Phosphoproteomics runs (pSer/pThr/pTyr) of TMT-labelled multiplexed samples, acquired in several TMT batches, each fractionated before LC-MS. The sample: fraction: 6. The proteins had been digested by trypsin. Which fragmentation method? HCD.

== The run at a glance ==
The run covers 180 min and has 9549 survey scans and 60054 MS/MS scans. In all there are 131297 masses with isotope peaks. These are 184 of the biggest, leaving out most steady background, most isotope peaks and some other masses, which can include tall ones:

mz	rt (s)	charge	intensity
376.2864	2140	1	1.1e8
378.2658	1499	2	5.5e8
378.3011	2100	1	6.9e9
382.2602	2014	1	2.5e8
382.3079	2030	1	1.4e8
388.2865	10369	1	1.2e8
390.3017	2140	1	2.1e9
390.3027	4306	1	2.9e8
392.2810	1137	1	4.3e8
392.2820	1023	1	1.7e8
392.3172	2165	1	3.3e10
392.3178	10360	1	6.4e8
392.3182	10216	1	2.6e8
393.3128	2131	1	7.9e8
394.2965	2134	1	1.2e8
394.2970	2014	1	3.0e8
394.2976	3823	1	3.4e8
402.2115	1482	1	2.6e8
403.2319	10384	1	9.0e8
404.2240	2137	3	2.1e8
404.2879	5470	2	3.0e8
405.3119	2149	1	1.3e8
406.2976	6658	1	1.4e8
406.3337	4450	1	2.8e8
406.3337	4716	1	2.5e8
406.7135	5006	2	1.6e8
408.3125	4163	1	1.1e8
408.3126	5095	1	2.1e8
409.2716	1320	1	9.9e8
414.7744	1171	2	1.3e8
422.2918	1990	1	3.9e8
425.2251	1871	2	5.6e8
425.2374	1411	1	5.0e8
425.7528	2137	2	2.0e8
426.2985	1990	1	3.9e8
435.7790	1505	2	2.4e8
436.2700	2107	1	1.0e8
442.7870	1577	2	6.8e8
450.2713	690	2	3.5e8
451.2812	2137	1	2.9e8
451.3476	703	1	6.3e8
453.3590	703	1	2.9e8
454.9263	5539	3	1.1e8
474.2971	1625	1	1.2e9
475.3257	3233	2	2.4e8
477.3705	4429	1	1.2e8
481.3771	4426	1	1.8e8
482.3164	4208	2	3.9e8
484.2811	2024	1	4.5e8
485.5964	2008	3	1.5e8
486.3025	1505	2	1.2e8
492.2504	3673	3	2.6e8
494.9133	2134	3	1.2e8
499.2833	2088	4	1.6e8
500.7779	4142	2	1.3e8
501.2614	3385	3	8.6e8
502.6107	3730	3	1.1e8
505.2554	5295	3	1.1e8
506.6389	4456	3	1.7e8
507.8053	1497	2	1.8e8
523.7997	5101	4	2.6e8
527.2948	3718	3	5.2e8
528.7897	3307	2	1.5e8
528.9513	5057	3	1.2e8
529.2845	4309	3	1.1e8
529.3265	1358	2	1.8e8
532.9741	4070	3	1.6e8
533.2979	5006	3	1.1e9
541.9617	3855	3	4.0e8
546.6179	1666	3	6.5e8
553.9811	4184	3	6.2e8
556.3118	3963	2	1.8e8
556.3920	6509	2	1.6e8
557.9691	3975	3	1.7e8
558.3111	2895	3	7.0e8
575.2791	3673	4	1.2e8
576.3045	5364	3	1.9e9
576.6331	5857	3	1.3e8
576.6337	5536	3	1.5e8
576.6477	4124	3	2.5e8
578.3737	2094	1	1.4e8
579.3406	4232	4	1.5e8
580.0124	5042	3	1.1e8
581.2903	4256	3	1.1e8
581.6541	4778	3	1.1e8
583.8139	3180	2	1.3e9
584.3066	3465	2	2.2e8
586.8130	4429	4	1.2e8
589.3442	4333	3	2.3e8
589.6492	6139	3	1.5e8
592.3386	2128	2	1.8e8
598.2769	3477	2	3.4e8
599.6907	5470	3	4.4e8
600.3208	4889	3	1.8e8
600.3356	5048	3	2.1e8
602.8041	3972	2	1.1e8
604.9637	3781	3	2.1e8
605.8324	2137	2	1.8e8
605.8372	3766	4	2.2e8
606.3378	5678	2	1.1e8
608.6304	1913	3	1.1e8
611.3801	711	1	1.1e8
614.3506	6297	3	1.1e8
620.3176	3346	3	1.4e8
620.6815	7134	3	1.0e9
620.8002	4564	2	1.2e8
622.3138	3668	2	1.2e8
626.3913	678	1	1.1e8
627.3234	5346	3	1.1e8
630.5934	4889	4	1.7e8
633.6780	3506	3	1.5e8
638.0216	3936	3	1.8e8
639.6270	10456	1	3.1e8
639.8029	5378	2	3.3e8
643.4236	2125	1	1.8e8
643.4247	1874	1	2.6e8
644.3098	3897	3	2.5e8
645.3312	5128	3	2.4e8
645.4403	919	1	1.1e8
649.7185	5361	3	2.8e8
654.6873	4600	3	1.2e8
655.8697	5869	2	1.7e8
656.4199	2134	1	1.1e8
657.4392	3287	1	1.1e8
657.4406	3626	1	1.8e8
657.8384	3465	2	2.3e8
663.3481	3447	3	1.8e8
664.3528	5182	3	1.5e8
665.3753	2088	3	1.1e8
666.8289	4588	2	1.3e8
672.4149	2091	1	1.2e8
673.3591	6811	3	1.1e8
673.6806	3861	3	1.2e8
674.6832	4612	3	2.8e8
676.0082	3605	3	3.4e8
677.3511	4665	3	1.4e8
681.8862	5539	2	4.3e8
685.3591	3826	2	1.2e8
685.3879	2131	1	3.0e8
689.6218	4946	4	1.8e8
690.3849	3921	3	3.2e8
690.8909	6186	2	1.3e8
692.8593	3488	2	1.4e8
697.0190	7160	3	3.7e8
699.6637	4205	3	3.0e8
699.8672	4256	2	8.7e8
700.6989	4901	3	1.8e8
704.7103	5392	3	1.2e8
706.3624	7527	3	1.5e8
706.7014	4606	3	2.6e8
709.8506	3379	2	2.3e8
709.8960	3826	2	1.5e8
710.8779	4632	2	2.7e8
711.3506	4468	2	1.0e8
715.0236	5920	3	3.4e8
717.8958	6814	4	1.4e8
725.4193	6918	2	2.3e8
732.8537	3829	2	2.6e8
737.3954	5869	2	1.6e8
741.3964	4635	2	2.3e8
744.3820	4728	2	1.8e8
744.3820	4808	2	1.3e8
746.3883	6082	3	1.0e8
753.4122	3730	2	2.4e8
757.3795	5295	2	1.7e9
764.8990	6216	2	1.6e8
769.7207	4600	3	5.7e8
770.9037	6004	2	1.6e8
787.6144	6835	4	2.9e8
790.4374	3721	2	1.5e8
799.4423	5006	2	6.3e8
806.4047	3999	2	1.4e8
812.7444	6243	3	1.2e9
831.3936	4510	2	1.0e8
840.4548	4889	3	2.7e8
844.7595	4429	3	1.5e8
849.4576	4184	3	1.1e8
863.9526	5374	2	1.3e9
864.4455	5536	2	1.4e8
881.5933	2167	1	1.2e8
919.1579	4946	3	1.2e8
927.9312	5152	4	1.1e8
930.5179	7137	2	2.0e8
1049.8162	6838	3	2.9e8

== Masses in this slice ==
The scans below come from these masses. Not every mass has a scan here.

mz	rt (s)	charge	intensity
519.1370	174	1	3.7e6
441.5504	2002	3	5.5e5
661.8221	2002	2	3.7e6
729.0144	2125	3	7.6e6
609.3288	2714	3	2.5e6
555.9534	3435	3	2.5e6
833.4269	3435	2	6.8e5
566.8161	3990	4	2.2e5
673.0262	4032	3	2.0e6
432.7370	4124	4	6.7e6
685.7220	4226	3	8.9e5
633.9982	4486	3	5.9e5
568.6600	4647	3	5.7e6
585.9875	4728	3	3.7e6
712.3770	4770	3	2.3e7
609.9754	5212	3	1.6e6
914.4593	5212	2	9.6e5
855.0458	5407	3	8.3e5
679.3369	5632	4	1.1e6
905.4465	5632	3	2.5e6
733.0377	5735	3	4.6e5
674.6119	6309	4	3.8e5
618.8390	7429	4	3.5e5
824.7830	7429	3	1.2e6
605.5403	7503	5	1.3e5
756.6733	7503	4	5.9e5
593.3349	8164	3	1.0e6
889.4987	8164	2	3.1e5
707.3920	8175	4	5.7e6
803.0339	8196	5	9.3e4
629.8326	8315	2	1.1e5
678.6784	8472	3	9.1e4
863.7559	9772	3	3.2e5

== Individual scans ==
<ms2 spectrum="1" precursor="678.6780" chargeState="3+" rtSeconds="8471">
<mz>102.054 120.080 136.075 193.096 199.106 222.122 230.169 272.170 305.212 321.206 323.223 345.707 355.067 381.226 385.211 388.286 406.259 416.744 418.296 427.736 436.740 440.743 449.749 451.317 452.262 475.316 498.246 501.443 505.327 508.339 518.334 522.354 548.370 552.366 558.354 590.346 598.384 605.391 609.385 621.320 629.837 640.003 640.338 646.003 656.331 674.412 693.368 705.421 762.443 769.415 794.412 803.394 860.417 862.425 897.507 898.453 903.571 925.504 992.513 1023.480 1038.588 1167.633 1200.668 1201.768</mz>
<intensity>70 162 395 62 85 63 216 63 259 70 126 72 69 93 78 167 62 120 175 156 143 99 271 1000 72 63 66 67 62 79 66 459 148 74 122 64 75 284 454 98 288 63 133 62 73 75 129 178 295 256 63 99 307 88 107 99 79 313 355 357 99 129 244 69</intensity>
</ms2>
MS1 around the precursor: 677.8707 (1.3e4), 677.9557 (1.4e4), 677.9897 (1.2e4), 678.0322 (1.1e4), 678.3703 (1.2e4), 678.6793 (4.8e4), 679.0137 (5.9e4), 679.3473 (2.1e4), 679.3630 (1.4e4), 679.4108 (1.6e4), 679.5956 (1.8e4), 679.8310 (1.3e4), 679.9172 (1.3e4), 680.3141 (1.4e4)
Suggested sequence: (+304.21)-IS(+79.97)AFGYLEC(+57.02)SAK(+304.21) - probable, 90%
Ions assigned:
imm(E)	102.054
imm(F)	120.080
imm(Y)	136.075
whole tag	305.212
y4²⁺	385.211
b1	418.296
y1	451.317
y2-NH3	505.327
y2	522.354
b3-H3PO4	558.354
y3	609.385
b3	656.331
b4-H3PO4	705.421
b5-H3PO4	762.443
y4	769.415
b4	803.394
b5	860.417
y5	898.453
b6-H3PO4	925.504
b6	1023.480
b7-H3PO4	1038.588
b8-H3PO4	1167.633

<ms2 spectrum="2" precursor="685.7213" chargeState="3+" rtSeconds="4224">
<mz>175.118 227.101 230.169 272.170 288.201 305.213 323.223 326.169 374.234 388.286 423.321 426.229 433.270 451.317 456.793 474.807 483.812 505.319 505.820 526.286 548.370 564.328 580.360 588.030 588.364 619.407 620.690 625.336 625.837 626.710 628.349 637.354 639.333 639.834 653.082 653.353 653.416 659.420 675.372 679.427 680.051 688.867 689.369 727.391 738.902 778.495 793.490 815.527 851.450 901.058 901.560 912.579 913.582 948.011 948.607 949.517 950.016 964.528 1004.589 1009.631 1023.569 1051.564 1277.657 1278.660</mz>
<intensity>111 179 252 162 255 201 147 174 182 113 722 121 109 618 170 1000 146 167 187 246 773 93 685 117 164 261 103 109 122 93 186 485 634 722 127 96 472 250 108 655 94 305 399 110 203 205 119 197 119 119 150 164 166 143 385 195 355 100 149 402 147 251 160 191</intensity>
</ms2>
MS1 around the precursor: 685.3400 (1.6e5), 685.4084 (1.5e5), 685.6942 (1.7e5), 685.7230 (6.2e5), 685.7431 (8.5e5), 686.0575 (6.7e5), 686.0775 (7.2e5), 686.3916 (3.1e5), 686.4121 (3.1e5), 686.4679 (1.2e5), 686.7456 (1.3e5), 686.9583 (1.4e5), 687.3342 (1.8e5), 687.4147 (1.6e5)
Suggested sequence: (+304.21)-RSSSELSPEVVEK(+304.21) - secure, 99%
Ions assigned:
whole tag	305.213
int. PEV	326.169
b5²⁺	426.229
y1	451.317
b7²⁺	526.286
y2	580.360
b9²⁺	639.333
b9²⁺ iso1	639.834
y3	679.427
prec-NH3³⁺	680.051
b10²⁺	688.867
b10²⁺ iso1	689.369
y4	778.495
b5	851.450
b6	964.528
y6	1004.589
a7	1023.569
b7	1051.564
b9	1277.657
b9 iso1	1278.660

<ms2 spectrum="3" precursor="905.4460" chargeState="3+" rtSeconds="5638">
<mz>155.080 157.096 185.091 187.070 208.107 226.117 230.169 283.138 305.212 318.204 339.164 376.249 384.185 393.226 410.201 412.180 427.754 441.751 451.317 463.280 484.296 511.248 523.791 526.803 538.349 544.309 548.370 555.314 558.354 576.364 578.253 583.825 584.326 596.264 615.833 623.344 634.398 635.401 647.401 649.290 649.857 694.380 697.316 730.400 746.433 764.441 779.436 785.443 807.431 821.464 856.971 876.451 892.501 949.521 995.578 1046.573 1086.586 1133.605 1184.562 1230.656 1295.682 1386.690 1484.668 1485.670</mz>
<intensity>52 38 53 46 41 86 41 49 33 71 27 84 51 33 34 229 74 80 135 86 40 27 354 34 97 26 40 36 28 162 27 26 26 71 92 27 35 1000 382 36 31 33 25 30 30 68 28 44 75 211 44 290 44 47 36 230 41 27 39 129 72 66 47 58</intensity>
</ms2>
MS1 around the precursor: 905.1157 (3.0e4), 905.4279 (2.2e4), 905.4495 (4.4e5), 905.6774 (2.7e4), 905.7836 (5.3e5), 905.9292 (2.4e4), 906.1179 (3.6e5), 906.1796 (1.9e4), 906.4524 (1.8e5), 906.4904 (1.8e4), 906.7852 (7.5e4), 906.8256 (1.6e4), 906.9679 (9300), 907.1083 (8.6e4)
Suggested sequence: (+304.21)-ASLAC(+57.02)S(+79.97)PLGGGEPSPGAGEPSK(+304.21) - secure, 98%
Ions assigned:
int. PG	155.080
int. PS-CO	157.096
int. PS	185.091
int. GE	187.070
int. PGA	226.117
int. PGAG	283.138
whole tag	305.212
y3²⁺	318.204
int. PSPG	339.164
b1	376.249
int. PSPGA	410.201
int. PGAGE	412.180
y1	451.317
b2	463.280
int. PLGGGE	511.248
y8²⁺	523.791
y2	538.349
a3	548.370
b3-H2O	558.354
b3	576.364
y10²⁺	615.833
y3	635.401
b4	647.401
y4-H2O	746.433
y4	764.441
a5	779.436
b5	807.431
y5	821.464
b6-H3PO4	876.451
y6	892.501
y7	949.521
y8	1046.573
b8-H3PO4	1086.586
y9	1133.605
b8	1184.562
y10	1230.656
b12-H3PO4	1386.690
b12	1484.668
b12 iso1	1485.670

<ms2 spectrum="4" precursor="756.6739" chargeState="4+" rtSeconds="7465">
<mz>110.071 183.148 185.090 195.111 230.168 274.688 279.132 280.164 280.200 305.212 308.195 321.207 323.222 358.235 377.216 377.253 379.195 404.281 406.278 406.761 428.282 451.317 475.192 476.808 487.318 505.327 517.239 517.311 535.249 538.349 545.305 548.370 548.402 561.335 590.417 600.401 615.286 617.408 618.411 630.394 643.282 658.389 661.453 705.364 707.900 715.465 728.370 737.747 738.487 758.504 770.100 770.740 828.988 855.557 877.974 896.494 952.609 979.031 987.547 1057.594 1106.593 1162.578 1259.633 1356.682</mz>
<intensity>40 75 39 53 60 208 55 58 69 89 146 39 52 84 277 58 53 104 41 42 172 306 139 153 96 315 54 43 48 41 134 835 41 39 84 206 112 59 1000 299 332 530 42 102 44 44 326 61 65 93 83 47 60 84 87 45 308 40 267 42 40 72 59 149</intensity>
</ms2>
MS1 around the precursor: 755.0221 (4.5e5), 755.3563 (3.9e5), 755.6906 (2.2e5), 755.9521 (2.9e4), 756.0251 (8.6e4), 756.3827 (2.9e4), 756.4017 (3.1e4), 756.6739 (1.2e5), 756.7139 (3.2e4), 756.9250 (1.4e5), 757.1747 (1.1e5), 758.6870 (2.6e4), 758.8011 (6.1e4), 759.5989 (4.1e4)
Suggested sequence: (+304.21)-VTIPPPSSSVAISNHVT(+79.97)PPPIPK(+304.21) - probable, 85% or (+304.21)-VTIPPPSSSVAIS(+79.97)NHVTPPPIPK(+304.21) - outside chance, 10%
Same sequence; the site is what is uncertain.
Ions assigned for the leading candidate:
imm(H)	110.071
int. PS	185.090
int. PP	195.111
y2²⁺	274.688
whole tag	305.212
int. IPP	308.195
int. PPPS	379.195
b1	404.281
y5²⁺	428.282
y1	451.317
int. VT(+79.97)PP	475.192
y6²⁺	476.808
b2-H2O	487.318
b2	505.327
y2	548.370
a3	590.417
b3-H2O	600.401
b3	618.411
y3	661.453
b4	715.465
y4	758.504
y13-H3PO4²⁺	828.988
y5	855.557
y13²⁺	877.974
b15²⁺	896.494
y6	952.609
b17-H3PO4²⁺	987.547
y18-H3PO4²⁺	1057.594

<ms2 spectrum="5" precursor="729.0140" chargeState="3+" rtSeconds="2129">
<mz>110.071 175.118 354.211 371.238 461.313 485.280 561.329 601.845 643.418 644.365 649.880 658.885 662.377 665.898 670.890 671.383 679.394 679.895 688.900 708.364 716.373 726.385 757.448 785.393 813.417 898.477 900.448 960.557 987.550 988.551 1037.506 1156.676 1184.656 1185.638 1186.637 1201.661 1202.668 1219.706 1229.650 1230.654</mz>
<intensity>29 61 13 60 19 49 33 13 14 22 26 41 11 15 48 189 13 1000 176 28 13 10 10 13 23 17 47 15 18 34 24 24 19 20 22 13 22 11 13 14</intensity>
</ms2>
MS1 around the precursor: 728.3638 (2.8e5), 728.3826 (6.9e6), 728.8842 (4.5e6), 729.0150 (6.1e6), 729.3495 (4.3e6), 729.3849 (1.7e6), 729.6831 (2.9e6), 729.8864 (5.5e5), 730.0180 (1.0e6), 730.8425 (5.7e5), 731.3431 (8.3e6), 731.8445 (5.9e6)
Suggested sequence: (+304.21)-AGAGM(+15.99)ITQHSSTAS(+79.97)PVNR - favoured, 80% or (+304.21)-AGAGM(+15.99)ITQHSST(+79.97)ASPVNR - outside chance, 5% or something unlisted - outside chance, 15%
Same sequence; the site is what is uncertain.
Ions assigned for the leading candidate:
imm(H)	110.071
y1	175.118
y4	485.280
b4	561.329
b5-CH4SO	644.365
b5	708.364
y7-H3PO4	726.385
b6-CH4SO	757.448
y8-H3PO4	813.417
y9-H3PO4	900.448
y10-H3PO4	1037.506

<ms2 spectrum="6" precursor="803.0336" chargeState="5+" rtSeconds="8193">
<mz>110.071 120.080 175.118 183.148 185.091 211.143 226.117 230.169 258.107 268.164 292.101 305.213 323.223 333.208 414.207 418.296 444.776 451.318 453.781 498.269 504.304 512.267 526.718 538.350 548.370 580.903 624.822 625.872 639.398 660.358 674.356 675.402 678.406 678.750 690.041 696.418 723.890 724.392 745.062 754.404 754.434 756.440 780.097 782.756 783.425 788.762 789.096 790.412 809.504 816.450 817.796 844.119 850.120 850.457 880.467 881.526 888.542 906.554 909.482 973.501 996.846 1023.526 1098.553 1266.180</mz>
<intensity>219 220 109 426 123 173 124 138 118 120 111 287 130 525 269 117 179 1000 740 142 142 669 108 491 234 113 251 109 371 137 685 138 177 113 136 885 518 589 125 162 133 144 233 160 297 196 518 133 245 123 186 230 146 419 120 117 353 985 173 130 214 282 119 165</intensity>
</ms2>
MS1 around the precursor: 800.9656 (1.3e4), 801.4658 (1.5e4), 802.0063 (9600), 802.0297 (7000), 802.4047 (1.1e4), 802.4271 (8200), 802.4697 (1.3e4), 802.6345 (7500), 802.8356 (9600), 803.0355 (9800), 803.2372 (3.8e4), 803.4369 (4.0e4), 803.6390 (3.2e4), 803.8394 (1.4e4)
Suggested sequence: (+304.21)-RAS(+79.97)AGPVPGAVVIAEGLHPSLPSPTGNSTPLGTSK(+304.21) - favoured, 70% or something unlisted - outside chance, 30%
Ions assigned:
imm(H)	110.071
int. LP-CO	183.148
int. PS	185.091
int. LP	211.143
int. AGP	226.117
int. AEG	258.107
int. PLG	268.164
whole tag	305.213
b5²⁺	414.207
y6-H2O²⁺	444.776
y1	451.318
y6²⁺	453.781
y7²⁺	504.304
b7²⁺	512.267
y2	538.350
b10²⁺	624.822
y3	639.398
b11²⁺	674.356
y4-H2O	678.406
y4	696.418
b12²⁺	723.890
b12²⁺ iso1	724.392
b21³⁺	788.762
b21³⁺ iso1	789.096
y5	809.504
b23³⁺	850.120
b23³⁺ iso1	850.457
b15²⁺	880.467
y6-H2O	888.542
y6	906.554
b7	1023.526

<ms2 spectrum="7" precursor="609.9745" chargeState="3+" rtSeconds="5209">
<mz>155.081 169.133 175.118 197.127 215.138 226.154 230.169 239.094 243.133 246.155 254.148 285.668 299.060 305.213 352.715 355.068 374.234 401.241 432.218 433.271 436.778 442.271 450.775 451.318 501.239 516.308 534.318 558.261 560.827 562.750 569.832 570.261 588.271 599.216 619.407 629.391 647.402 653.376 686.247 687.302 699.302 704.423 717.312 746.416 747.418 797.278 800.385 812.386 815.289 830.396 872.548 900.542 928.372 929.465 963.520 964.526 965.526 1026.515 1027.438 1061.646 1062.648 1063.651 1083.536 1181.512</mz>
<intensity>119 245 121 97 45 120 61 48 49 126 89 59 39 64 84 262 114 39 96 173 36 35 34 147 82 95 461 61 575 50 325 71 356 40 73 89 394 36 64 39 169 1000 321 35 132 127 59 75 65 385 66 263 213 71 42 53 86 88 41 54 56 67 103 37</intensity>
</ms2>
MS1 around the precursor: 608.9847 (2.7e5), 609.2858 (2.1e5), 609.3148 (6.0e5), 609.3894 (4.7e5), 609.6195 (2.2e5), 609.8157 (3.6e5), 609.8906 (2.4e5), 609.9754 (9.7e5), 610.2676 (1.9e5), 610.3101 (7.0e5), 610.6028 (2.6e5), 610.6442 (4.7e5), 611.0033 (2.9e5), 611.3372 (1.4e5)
Suggested sequence: (+304.21)-QTLGPVLESS(+79.97)GEAR - secure, 98%
Ions assigned:
int. GP	155.081
int. PV-CO	169.133
y1	175.118
int. PV	197.127
int. TL	215.138
int. LE	243.133
y2	246.155
int. GPV	254.148
whole tag	305.213
y4	432.218
b1	433.271
y5-H3PO4	501.239
b2-H2O	516.308
b2	534.318
y10²⁺	562.750
y6-H3PO4	588.271
y5	599.216
a3	619.407
b3-H2O	629.391
b3	647.402
y6	686.247
b4	704.423
y7-H3PO4	717.312
y7-H2O	797.278
y7	815.289
y8-H3PO4	830.396
a6	872.548
b6	900.542
y8	928.372
y9-H3PO4	929.465
y10-H3PO4	1026.515
y9	1027.438
y11-H3PO4	1083.536
y11	1181.512

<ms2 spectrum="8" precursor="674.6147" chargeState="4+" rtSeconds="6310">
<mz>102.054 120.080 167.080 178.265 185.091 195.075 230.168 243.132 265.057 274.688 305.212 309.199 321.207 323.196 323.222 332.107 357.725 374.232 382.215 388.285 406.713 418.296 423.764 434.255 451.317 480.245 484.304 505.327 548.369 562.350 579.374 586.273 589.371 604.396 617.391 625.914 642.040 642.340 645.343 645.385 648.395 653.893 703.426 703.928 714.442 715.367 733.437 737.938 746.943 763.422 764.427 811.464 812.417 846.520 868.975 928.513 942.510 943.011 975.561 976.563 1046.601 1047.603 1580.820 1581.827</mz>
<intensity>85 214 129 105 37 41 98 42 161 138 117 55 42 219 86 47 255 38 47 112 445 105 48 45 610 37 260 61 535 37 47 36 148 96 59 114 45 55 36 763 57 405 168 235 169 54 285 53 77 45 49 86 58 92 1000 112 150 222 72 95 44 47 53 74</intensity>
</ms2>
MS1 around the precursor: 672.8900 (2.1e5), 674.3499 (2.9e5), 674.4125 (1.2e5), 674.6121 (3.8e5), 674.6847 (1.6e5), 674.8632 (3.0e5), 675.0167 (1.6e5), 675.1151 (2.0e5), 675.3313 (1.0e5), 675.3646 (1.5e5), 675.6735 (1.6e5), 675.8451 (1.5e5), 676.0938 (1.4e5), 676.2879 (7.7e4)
Suggested sequence: (+304.21)-ETK(+304.21)PIEVSEDFPS(+79.97)PK(+304.21) - secure, 99%
Ions assigned:
imm(E)	102.054
imm(F)	120.080
int. IE	243.132
int. PS(+79.97)	265.057
y2²⁺	274.688
whole tag	305.212
y3-H3PO4²⁺	309.199
int. SED	332.107
y4-H3PO4²⁺	357.725
y4²⁺	406.713
b1	434.255
y1	451.317
y5²⁺	480.245
b3²⁺	484.304
y2	548.369
b5²⁺	589.371
y3-H3PO4	617.391
b6-NH3²⁺	645.385
b6²⁺	653.893
b7²⁺	703.426
b7²⁺ iso1	703.928
y4-H3PO4	714.442
y3	715.367
b8-H2O²⁺	737.938
b8²⁺	746.943
b9²⁺	811.464
y4	812.417
b10²⁺	868.975
b11²⁺	942.510
b11²⁺ iso1	943.011

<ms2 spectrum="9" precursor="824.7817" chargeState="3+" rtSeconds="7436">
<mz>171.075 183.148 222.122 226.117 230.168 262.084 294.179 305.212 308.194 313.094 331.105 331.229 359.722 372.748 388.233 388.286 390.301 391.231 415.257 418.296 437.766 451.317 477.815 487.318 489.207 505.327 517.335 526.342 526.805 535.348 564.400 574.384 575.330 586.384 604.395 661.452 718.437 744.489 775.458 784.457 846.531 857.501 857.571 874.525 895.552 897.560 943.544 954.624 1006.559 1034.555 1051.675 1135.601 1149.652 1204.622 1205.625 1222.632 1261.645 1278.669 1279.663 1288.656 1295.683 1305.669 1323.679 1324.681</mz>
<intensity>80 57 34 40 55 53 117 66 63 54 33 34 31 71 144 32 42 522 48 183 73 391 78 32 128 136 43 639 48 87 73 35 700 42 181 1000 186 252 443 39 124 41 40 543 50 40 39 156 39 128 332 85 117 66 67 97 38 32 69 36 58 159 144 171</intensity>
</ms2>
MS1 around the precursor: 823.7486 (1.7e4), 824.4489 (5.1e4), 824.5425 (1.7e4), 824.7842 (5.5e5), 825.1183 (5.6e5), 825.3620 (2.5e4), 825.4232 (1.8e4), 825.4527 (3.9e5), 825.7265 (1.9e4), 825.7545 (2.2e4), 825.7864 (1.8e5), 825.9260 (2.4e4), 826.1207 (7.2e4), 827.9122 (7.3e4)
Suggested sequence: (+304.21)-LSVNGVC(+57.02)TSTPPLT(+79.97)PIK(+304.21) - secure, 99%
Ions assigned:
int. C(+57.02)T	262.084
whole tag	305.212
int. PPL	308.194
y3²⁺	331.229
y4-H3PO4²⁺	372.748
a1	390.301
b1	418.296
y1	451.317
y6-H3PO4²⁺	477.815
b2-H2O	487.318
int. PPLT(+79.97)	489.207
b2	505.327
y7-H3PO4²⁺	526.342
y6²⁺	526.805
y2	564.400
y7²⁺	575.330
b3-H2O	586.384
b3	604.395
y3	661.452
b4	718.437
y4-H3PO4	744.489
b5	775.458
a6	846.531
b6-NH3	857.501
y5-H3PO4	857.571
b6	874.525
y6-H3PO4	954.624
a7	1006.559
b7	1034.555
y7-H3PO4	1051.675
b8	1135.601
y7	1149.652
b9-H2O	1204.622
b9-H2O iso1	1205.625
b9	1222.632
a10	1295.683
b10-H2O	1305.669
b10	1323.679
b10 iso1	1324.681

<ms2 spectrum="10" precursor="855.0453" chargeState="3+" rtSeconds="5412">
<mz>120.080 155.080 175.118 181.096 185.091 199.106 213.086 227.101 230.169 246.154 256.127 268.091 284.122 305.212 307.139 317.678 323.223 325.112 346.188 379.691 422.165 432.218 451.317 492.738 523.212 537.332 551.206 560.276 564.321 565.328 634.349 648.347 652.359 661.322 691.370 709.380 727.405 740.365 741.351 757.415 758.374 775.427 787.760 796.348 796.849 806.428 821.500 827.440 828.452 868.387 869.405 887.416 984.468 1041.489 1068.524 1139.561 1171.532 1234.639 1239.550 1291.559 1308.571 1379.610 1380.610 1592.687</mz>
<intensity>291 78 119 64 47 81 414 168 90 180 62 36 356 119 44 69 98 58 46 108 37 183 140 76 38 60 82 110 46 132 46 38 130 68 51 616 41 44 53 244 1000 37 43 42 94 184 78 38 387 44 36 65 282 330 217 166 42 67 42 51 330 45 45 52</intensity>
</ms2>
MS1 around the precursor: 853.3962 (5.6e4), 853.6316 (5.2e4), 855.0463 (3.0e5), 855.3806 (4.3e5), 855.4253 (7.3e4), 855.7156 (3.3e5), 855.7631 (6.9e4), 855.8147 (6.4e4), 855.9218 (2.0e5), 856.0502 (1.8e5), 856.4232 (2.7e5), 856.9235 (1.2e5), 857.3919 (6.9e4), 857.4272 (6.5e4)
Suggested sequence: (+304.21)-PYSGFPDASS(+79.97)EGPEPTQGEAR - favoured, 70% or (+304.21)-PYSGFPDAS(+79.97)SEGPEPTQGEAR - outside chance, 30%
Same sequence; the site is what is uncertain.
Ions assigned for the leading candidate:
imm(F)	120.080
int. GP	155.080
y1	175.118
int. PT-H2O	181.096
int. PD-CO	185.091
int. PT	199.106
int. PD	213.086
int. PE	227.101
y2	246.154
int. PDA	284.122
whole tag	305.212
y7²⁺	379.691
y4	432.218
y9²⁺	492.738
a2	537.332
y5	560.276
b2	565.328
b3-H2O	634.349
b3	652.359
y6	661.322
b4-H2O	691.370
b4	709.380
y7-H2O	740.365
y7-NH3	741.351
y7	758.374
y8-H2O	869.405
y8	887.416
y9	984.468
y10	1041.489
b7	1068.524
b8	1139.561
y12-H3PO4	1239.550

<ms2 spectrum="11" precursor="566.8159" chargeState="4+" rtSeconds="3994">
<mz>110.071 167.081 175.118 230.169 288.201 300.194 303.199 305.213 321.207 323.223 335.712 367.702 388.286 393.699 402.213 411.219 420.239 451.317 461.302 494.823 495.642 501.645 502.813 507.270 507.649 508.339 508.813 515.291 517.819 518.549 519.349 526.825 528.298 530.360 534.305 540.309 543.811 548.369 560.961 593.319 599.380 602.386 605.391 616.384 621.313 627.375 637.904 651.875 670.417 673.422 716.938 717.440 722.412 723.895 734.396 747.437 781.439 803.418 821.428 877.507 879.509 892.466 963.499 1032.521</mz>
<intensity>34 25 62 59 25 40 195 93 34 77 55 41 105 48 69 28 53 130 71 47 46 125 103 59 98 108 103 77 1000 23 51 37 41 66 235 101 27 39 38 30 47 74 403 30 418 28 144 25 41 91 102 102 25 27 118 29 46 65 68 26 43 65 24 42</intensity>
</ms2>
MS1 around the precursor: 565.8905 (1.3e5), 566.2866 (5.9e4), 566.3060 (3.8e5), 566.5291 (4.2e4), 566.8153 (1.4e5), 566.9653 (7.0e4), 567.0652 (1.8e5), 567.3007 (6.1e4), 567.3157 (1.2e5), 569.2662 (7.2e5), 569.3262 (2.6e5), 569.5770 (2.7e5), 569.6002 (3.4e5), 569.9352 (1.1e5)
Suggested sequence: (+304.21)-DSNLSAAS(+79.97)PK(+304.21)PGK(+304.21) - secure, 98%
Ions assigned:
y3²⁺	303.199
whole tag	305.213
b1	420.239
y1	451.317
b2	507.270
y2	508.339
y4²⁺	519.349
int. PK(+304.21)	530.360
a3	593.319
y6-H3PO4²⁺	602.386
y3	605.391
b3	621.313
y7-H3PO4²⁺	637.904
y8-H3PO4²⁺	673.422
y9-H3PO4²⁺	716.938
y9-H3PO4²⁺ iso1	717.440
y8²⁺	722.412
b4	734.396
b10-H3PO4²⁺	781.439
b5-H2O	803.418
b5	821.428
b6	892.466
b7	963.499
b8-H3PO4	1032.521

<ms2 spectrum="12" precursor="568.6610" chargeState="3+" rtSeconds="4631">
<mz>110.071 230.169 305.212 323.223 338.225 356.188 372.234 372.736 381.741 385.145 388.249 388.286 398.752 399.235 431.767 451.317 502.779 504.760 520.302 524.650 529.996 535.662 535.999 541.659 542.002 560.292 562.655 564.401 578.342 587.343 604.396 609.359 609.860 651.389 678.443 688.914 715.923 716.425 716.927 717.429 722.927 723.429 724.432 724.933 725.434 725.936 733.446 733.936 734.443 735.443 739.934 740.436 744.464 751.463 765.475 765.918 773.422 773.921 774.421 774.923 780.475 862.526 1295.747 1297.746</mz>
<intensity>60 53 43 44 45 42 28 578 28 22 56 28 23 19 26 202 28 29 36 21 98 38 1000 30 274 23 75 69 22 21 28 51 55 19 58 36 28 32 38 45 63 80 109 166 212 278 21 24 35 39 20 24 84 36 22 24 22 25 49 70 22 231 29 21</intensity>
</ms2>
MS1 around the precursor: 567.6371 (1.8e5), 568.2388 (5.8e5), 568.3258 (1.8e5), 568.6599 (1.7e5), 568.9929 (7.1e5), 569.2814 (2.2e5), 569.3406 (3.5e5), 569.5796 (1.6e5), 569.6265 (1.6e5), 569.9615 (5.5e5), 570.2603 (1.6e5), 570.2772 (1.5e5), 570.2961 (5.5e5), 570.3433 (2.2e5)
Suggested sequence: (+304.21)-RTLS(+79.97)PSNLK(+304.21) - secure, 99%
Ions assigned:
whole tag	305.212
b3²⁺	338.225
b4-H3PO4²⁺	372.736
y5²⁺	431.767
y1	451.317
b6-H2O²⁺	504.760
prec-H3PO4³⁺	535.999
prec-H2O³⁺	562.655
y2	564.401
b8-H3PO4²⁺	578.342
y3	678.443
b4-H3PO4	744.464
y4	765.475
y5	862.526

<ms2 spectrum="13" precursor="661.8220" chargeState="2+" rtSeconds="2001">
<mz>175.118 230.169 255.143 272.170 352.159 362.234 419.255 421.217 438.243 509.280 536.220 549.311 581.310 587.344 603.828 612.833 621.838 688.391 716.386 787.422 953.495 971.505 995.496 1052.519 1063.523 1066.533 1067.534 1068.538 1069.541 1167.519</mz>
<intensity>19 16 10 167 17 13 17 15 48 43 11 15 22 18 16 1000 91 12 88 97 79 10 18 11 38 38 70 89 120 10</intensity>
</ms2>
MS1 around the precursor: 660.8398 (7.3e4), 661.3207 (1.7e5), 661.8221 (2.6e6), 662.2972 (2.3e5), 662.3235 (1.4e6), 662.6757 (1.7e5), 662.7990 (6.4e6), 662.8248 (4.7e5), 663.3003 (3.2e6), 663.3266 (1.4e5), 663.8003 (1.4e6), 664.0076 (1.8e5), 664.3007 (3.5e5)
Suggested sequence: (+304.21)-GGPAEAPS(+79.97)PR - secure, 99%
Ions assigned:
y1	175.118
y2-NH3	255.143
y2	272.170
b1	362.234
b2	419.255
y4-H3PO4	438.243
y5-H3PO4	509.280
y4	536.220
b4	587.344
prec-H3PO4²⁺	612.833
a5	688.391
b5	716.386
b6	787.422
b8-H3PO4	953.495

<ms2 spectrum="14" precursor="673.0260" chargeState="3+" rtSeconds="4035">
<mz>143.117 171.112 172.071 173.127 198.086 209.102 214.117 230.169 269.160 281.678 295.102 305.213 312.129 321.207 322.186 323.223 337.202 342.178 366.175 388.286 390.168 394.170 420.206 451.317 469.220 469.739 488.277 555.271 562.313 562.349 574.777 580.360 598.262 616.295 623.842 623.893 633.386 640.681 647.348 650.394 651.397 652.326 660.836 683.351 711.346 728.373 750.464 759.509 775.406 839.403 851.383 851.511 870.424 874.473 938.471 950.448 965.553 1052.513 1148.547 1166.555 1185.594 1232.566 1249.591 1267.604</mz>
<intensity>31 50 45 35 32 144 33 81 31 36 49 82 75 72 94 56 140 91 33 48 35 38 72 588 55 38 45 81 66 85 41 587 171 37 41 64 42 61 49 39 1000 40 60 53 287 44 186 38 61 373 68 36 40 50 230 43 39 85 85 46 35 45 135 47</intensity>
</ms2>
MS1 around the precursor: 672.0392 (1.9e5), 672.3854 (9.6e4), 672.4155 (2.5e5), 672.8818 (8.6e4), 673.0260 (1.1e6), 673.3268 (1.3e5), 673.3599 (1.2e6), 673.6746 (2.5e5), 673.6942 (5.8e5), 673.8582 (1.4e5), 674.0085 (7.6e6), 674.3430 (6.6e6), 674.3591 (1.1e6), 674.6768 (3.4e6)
Suggested sequence: AHLM(+15.99)EIQVNGGTVAEK(+304.21) - secure, 99%
Ions assigned:
int. VA-CO	143.117
int. VA	171.112
int. NG	172.071
b2	209.102
int. VN	214.117
y2-H2O²⁺	281.678
whole tag	305.213
b3	322.186
int. QVN	342.178
int. LM(+15.99)E	390.168
b7²⁺	420.206
y1	451.317
b4	469.220
b8²⁺	469.739
b10²⁺	555.271
y2-H2O	562.349
b11-H2O²⁺	574.777
y2	580.360
b5	598.262
y3-H2O	633.386
b6-CH4SO	647.348
y3	651.397
a6	683.351
b6	711.346
y4	750.464
b7-CH4SO	775.406
b7	839.403
y5	851.511
b8-CH4SO	874.473
b8	938.471
y7	965.553
b9	1052.513
b11-H2O	1148.547
b11	1166.555
b12-H2O	1249.591
b12	1267.604

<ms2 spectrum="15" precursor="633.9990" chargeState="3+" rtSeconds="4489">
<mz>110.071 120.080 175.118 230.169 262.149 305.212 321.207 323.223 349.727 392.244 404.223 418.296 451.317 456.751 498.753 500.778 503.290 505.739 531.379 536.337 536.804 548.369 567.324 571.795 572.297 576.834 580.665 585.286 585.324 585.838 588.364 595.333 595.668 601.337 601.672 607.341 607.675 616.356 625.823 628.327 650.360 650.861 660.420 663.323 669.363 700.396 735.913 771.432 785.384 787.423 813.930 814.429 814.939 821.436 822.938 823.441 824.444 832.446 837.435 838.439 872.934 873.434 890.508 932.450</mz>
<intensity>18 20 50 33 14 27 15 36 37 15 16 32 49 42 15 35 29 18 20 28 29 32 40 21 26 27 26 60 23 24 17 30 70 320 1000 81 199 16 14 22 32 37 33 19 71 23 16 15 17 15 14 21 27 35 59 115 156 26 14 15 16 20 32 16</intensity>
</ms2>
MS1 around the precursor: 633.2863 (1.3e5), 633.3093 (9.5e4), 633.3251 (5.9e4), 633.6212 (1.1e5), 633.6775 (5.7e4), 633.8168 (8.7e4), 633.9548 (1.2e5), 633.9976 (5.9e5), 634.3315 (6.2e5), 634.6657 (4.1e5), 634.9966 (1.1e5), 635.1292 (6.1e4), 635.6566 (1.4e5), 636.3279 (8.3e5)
Suggested sequence: (+304.21)-LLETESRPS(+79.97)VAASR - probable, 95%
Ions assigned:
y1	175.118
y2	262.149
whole tag	305.212
y4	404.223
b1	418.296
y9-H3PO4²⁺	456.751
y5	503.290
y9²⁺	505.739
b2	531.379
b7²⁺	567.324
y11-H3PO4²⁺	571.795
y11-H3PO4²⁺ iso1	572.297
prec-H3PO4³⁺	601.337
b8-NH3²⁺	607.341
b9-H3PO4²⁺	650.360
b9-H3PO4²⁺ iso1	650.861
b3	660.420
y7-H3PO4	669.363
b5	890.508

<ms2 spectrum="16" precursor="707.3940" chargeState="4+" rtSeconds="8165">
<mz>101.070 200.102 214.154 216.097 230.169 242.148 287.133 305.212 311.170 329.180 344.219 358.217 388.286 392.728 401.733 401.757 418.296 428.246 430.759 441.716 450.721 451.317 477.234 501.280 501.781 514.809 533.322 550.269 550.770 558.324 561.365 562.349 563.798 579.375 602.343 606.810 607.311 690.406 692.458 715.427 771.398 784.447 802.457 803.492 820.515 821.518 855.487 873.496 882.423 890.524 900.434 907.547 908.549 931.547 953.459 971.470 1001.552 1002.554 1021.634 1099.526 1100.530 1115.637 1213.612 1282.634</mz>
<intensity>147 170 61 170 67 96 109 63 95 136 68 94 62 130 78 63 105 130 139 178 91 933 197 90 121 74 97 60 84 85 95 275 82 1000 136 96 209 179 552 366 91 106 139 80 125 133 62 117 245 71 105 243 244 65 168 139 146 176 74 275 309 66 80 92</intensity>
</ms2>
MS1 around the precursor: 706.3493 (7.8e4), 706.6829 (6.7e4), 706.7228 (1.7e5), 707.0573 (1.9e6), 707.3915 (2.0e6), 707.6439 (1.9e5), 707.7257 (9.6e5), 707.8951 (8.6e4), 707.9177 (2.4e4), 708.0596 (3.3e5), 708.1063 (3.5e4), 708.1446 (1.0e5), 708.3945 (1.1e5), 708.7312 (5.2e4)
Suggested sequence: (+304.21)-GSALGIGAVEESLIVPGK(+304.21)S(+79.97)PTR - outside chance, 25% or (+304.21)-GSALGIGAVEESLIVPGK(+304.21)SPT(+79.97)R - outside chance, 5% or something unlisted - favoured, 70%
Same sequence; the site is what is uncertain.
Ions assigned for the leading candidate:
whole tag	305.212
y7-H3PO4²⁺	514.809
y7²⁺	563.798
b5	690.406
b6	803.492
b8	931.547

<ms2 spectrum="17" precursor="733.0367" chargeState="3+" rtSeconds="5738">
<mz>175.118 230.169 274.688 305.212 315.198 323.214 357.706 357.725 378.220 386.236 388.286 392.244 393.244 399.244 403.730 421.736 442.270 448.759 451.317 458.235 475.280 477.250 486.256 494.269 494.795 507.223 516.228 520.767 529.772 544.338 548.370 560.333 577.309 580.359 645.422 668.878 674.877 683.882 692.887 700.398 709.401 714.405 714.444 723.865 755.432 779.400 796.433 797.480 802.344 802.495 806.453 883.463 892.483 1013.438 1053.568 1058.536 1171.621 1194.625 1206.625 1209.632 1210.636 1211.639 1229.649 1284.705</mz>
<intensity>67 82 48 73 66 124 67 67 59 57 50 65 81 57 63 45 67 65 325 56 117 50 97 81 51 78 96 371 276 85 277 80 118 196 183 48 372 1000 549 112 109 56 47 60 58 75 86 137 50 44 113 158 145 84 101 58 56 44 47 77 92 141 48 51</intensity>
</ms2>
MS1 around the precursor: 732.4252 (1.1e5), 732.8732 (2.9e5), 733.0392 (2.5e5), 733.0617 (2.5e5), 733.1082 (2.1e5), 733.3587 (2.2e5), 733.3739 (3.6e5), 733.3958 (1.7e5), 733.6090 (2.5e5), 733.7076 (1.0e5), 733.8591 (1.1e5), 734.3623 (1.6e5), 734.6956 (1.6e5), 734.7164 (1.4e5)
Suggested sequence: (+304.21)-AS(+79.97)VC(+57.02)QTIGISSEEK(+304.21) - probable, 95%
Ions assigned:
whole tag	305.212
y1	451.317
b3-H3PO4	544.338
y2	580.359
y3	709.401
y4-NH3	779.400
y4	796.433
b4	802.344
y5	883.463
b6-H2O	1013.438
y7	1053.568

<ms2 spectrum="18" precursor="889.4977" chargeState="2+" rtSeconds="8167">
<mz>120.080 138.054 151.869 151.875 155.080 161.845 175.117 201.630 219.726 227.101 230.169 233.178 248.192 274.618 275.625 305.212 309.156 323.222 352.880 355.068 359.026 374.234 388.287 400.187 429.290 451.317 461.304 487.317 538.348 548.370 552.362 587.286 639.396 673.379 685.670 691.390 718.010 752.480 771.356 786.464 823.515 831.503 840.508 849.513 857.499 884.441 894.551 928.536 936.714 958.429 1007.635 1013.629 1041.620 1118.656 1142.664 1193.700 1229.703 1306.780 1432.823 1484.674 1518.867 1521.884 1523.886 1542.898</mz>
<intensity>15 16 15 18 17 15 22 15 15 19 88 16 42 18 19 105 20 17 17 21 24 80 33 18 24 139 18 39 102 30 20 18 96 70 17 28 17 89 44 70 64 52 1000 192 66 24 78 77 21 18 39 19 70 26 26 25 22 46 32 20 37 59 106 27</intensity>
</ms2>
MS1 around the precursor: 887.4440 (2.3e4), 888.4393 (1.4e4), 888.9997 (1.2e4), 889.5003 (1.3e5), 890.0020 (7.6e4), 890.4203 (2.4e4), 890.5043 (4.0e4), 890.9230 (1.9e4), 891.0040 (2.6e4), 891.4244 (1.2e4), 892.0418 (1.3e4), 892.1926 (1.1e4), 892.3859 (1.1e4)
Suggested sequence: (+304.21)-S(+79.97)LGEIAALTSK(+304.21) - secure, 99%
Ions assigned:
whole tag	305.212
y1	451.317
b2-H3PO4	487.317
y2	538.348
y3	639.396
b4-H3PO4	673.379
y4	752.480
b4	771.356
b5-H3PO4	786.464
y5	823.515
prec-H3PO4²⁺	840.508
b6-H3PO4	857.499
b5	884.441
y6	894.551
b7-H3PO4	928.536
y7	1007.635
b8-H3PO4	1041.620
y8-H2O	1118.656
b9-H3PO4	1142.664
y9	1193.700
b10-H3PO4	1229.703
y10	1306.780

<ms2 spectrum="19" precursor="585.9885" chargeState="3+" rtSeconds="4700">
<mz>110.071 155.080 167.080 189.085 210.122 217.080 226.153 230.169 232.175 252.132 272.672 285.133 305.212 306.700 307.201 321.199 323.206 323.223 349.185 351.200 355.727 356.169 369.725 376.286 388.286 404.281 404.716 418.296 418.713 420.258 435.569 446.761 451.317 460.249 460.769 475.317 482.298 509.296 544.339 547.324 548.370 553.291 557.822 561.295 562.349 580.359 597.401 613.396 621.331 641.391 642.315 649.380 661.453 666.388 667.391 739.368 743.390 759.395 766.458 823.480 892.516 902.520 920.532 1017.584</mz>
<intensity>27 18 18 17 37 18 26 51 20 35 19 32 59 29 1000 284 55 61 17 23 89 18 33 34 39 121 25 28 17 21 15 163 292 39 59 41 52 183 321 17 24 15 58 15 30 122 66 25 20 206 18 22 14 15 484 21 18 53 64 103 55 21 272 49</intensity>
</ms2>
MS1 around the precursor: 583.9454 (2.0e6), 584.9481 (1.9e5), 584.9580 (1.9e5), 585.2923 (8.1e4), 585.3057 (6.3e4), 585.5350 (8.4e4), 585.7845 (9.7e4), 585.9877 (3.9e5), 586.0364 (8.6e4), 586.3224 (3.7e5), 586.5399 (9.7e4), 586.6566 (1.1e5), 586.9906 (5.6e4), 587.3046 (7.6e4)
Suggested sequence: (+304.21)-VAS(+79.97)PPPGVSEK(+304.21) - secure, 99%
Ions assigned:
int. PG	155.080
int. SE-CO	189.085
int. SE	217.080
int. PPG	252.132
whole tag	305.212
int. PPPG	349.185
int. PPGV	351.200
a1	376.286
b1	404.281
y1	451.317
y6²⁺	460.769
b2	475.317
y7²⁺	509.296
b3-H3PO4	544.339
y8²⁺	557.822
y2-H2O	562.349
y2	580.359
b4-H3PO4	641.391
b3	642.315
y3-H2O	649.380
y3	667.391
b4	739.368
y4	766.458
y5	823.480
b7-H3PO4	892.516
y6-H2O	902.520
y6	920.532
y7	1017.584

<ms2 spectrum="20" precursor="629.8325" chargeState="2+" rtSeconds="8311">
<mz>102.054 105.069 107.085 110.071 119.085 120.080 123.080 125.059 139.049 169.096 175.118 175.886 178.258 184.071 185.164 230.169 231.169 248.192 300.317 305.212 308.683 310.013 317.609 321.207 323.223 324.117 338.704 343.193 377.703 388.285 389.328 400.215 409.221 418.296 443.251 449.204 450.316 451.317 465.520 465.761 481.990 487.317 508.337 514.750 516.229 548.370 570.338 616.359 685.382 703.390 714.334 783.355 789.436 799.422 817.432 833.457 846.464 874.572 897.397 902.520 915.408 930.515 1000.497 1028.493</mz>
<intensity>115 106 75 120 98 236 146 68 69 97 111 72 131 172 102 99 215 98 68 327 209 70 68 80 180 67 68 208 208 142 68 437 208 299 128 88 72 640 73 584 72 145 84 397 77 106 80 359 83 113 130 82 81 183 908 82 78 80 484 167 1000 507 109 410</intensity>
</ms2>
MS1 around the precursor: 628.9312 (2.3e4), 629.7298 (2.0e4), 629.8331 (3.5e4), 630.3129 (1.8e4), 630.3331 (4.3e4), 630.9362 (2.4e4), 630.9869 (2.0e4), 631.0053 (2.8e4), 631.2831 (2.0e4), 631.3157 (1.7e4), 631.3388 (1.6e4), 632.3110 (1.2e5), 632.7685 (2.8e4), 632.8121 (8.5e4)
Suggested sequence: (+304.21)-LS(+79.97)ESNLVI - secure, 99%
Ions assigned:
imm(E)	102.054
y2	231.169
whole tag	305.212
b1	418.296
b2-H3PO4	487.317
b3-H3PO4	616.359
b4-H3PO4	703.390
b3	714.334
b4-H2O	783.355
b5-H3PO4	817.432
b5-H2O	897.397
b5	915.408
b6-H3PO4	930.515
a6	1000.497
b6	1028.493

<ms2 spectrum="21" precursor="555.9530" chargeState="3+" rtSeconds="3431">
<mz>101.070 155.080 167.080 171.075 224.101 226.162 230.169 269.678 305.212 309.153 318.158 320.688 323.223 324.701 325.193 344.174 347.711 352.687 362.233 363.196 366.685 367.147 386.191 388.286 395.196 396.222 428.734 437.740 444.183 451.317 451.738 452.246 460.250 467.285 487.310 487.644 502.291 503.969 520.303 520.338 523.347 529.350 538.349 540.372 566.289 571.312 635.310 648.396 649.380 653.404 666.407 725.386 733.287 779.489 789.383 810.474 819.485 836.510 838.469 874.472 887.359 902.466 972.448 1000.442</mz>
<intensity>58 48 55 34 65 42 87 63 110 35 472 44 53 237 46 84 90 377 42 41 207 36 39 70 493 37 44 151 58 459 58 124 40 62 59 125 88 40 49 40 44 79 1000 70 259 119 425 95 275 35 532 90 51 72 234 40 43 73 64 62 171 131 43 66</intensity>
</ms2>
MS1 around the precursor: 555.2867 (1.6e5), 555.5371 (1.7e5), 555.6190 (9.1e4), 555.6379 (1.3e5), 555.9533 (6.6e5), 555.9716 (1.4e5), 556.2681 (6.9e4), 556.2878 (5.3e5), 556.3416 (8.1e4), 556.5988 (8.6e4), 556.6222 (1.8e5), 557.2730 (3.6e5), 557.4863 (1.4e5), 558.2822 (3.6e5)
Suggested sequence: (+304.21)-M(+15.99)NS(+79.97)PGLQSK(+304.21) - secure, 99%
Ions assigned:
imm(Q)	101.070
int. PG	155.080
y1²⁺	226.162
y2²⁺	269.678
whole tag	305.212
y3-H2O²⁺	324.701
y3-NH3²⁺	325.193
int. PGLQ	396.222
y1	451.317
b1	452.246
y6²⁺	467.285
b2-CH4SO	502.291
y2-H2O	520.338
y2	538.349
b2	566.289
b3-H3PO4	635.310
y3-H2O	648.396
y3-NH3	649.380
y3	666.407
b3	733.287
y4	779.489
b5-H3PO4	789.383
y5-NH3	819.485
y5	836.510
b5	887.359
b6-H3PO4	902.466
a6	972.448
b6	1000.442

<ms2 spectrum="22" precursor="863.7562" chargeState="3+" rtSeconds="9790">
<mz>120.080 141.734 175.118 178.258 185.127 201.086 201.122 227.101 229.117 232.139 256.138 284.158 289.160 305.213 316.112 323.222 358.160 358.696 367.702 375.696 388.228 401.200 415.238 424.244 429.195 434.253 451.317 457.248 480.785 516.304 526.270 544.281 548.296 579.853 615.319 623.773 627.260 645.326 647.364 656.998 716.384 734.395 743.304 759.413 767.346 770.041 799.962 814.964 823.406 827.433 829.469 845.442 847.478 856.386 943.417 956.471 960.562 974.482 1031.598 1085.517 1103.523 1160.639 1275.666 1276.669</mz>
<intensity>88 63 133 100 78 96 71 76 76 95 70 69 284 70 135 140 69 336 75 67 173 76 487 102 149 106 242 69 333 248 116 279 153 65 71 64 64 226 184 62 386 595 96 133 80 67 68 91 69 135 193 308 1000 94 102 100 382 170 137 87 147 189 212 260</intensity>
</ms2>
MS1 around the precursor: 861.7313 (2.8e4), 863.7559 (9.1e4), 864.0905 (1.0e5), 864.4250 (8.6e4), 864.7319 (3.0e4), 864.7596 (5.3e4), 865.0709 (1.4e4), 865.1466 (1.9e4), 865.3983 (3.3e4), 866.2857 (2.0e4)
Suggested sequence: (+304.21)-ENVSLLAEDLEESLTSS(+79.97)VGGR - probable, 95%
Ions assigned:
y1	175.118
int. LA	185.127
int. AE	201.086
int. SL	201.122
int. DL	229.117
y2	232.139
y3	289.160
whole tag	305.213
int. AED	316.112
int. EDL	358.160
y4	388.228
int. LAED	429.195
b1	434.253
y5-H3PO4	457.248
y6-H3PO4	544.281
b2	548.296
y7-H3PO4	645.326
b3	647.364
b4-H2O	716.384
b4	734.395
y7	743.304
b5-H2O	829.469
y9-H3PO4	845.442
b5	847.478
y8	856.386
y9	943.417
b6	960.562
y10-H3PO4	974.482
b7	1031.598
y11-H3PO4	1103.523
b8	1160.639
b9	1275.666
b9 iso1	1276.669

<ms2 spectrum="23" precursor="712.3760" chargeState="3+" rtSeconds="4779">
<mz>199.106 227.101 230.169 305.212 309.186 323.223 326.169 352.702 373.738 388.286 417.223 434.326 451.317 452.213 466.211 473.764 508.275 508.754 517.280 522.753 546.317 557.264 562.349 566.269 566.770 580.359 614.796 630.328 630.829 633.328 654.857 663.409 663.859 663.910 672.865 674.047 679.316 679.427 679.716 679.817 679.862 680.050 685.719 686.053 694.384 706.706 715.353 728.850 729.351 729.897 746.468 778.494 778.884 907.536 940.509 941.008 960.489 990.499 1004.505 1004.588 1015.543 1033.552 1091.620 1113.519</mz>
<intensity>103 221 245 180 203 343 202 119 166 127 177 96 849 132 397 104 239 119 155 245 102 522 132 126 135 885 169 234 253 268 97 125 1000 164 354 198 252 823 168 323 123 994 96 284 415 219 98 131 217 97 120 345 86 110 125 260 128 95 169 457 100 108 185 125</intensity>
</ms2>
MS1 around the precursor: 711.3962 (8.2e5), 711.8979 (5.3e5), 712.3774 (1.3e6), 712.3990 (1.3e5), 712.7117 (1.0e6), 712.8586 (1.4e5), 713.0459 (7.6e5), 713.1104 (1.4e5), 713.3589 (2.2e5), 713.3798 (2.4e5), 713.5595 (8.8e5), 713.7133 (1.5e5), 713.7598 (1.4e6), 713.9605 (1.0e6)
Against scan 2, the neutral mass is about 79.96 Da heavier. Shared peaks include scan 2's y1, y2, y3, y4 and y6. Shifted by that mass, divided by the ion's charge: that scan's b5²⁺ to 466.211, b7²⁺ to 566.269, b9²⁺ to 679.316, b10²⁺ to 728.850.
Suggested sequence: (+304.21)-RSS(+79.97)SELSPEVVEK(+304.21) - uncertain, 50% or (+304.21)-RS(+79.97)SSELSPEVVEK(+304.21) - uncertain, 40% or (+304.21)-RSSS(+79.97)ELSPEVVEK(+304.21) - outside chance, 5%
Same sequence; the site is what is uncertain.
Ions assigned for the leading candidate:
int. PE-CO	199.106
int. PE	227.101
whole tag	305.212
b3-H3PO4²⁺	309.186
int. PEV	326.169
b4-H3PO4²⁺	352.702
b5-H3PO4²⁺	417.223
y1	451.317
b5²⁺	466.211
b6-H3PO4²⁺	473.764
b7-H3PO4²⁺	517.280
b6²⁺	522.753
y7²⁺	546.317
b7-H2O²⁺	557.264
y2-H2O	562.349
b7²⁺	566.269
b7²⁺ iso1	566.770
y2	580.359
b8²⁺	614.796
b9-H3PO4²⁺	630.328
b9-H3PO4²⁺ iso1	630.829
b9²⁺	679.316
y3	679.427
prec-H3PO4³⁺	679.716
b9²⁺ iso1	679.817
b10-H3PO4²⁺	679.862
prec-NH3³⁺	706.706
b10²⁺	728.850
b10²⁺ iso1	729.351
y4	778.494
y5	907.536
y6	1004.588
b7-H3PO4	1033.552
y7	1091.620
b7-H2O	1113.519

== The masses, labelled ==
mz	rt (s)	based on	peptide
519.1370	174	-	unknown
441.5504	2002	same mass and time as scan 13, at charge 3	(+304.21)-GGPAEAPS(+79.97)PR
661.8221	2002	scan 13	(+304.21)-GGPAEAPS(+79.97)PR
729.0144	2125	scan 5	(+304.21)-AGAGM(+15.99)ITQHSSTAS(+79.97)PVNR (site uncertain)
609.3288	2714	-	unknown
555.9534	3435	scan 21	(+304.21)-M(+15.99)NS(+79.97)PGLQSK(+304.21)
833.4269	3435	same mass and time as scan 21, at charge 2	(+304.21)-M(+15.99)NS(+79.97)PGLQSK(+304.21)
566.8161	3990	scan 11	(+304.21)-DSNLSAAS(+79.97)PK(+304.21)PGK(+304.21)
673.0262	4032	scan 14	AHLM(+15.99)EIQVNGGTVAEK(+304.21)
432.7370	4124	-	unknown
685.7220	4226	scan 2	(+304.21)-RSSSELSPEVVEK(+304.21)
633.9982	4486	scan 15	(+304.21)-LLETESRPS(+79.97)VAASR
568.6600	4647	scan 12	(+304.21)-RTLS(+79.97)PSNLK(+304.21)
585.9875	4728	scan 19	(+304.21)-VAS(+79.97)PPPGVSEK(+304.21)
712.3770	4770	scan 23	(+304.21)-RSS(+79.97)SELSPEVVEK(+304.21) (site uncertain)
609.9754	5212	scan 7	(+304.21)-QTLGPVLESS(+79.97)GEAR
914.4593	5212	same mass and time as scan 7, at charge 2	(+304.21)-QTLGPVLESS(+79.97)GEAR
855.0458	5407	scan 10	(+304.21)-PYSGFPDASS(+79.97)EGPEPTQGEAR (site uncertain)
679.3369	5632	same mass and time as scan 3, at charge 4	(+304.21)-ASLAC(+57.02)S(+79.97)PLGGGEPSPGAGEPSK(+304.21)
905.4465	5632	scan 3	(+304.21)-ASLAC(+57.02)S(+79.97)PLGGGEPSPGAGEPSK(+304.21)
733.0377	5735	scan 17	(+304.21)-AS(+79.97)VC(+57.02)QTIGISSEEK(+304.21)
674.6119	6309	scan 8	(+304.21)-ETK(+304.21)PIEVSEDFPS(+79.97)PK(+304.21)
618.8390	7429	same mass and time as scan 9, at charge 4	(+304.21)-LSVNGVC(+57.02)TSTPPLT(+79.97)PIK(+304.21)
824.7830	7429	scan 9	(+304.21)-LSVNGVC(+57.02)TSTPPLT(+79.97)PIK(+304.21)
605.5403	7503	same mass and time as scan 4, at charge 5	(+304.21)-VTIPPPSSSVAISNHVT(+79.97)PPPIPK(+304.21) (site uncertain)
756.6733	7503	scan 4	(+304.21)-VTIPPPSSSVAISNHVT(+79.97)PPPIPK(+304.21) (site uncertain)
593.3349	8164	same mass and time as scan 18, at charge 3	(+304.21)-S(+79.97)LGEIAALTSK(+304.21)
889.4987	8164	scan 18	(+304.21)-S(+79.97)LGEIAALTSK(+304.21)
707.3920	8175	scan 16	(+304.21)-GSALGIGAVEESLIVPGK(+304.21)S(+79.97)PTR (only a guess)
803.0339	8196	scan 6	(+304.21)-RAS(+79.97)AGPVPGAVVIAEGLHPSLPSPTGNSTPLGTSK(+304.21) (uncertain)
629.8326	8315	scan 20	(+304.21)-LS(+79.97)ESNLVI
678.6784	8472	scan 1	(+304.21)-IS(+79.97)AFGYLEC(+57.02)SAK(+304.21)
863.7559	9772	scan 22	(+304.21)-ENVSLLAEDLEESLTSS(+79.97)VGGR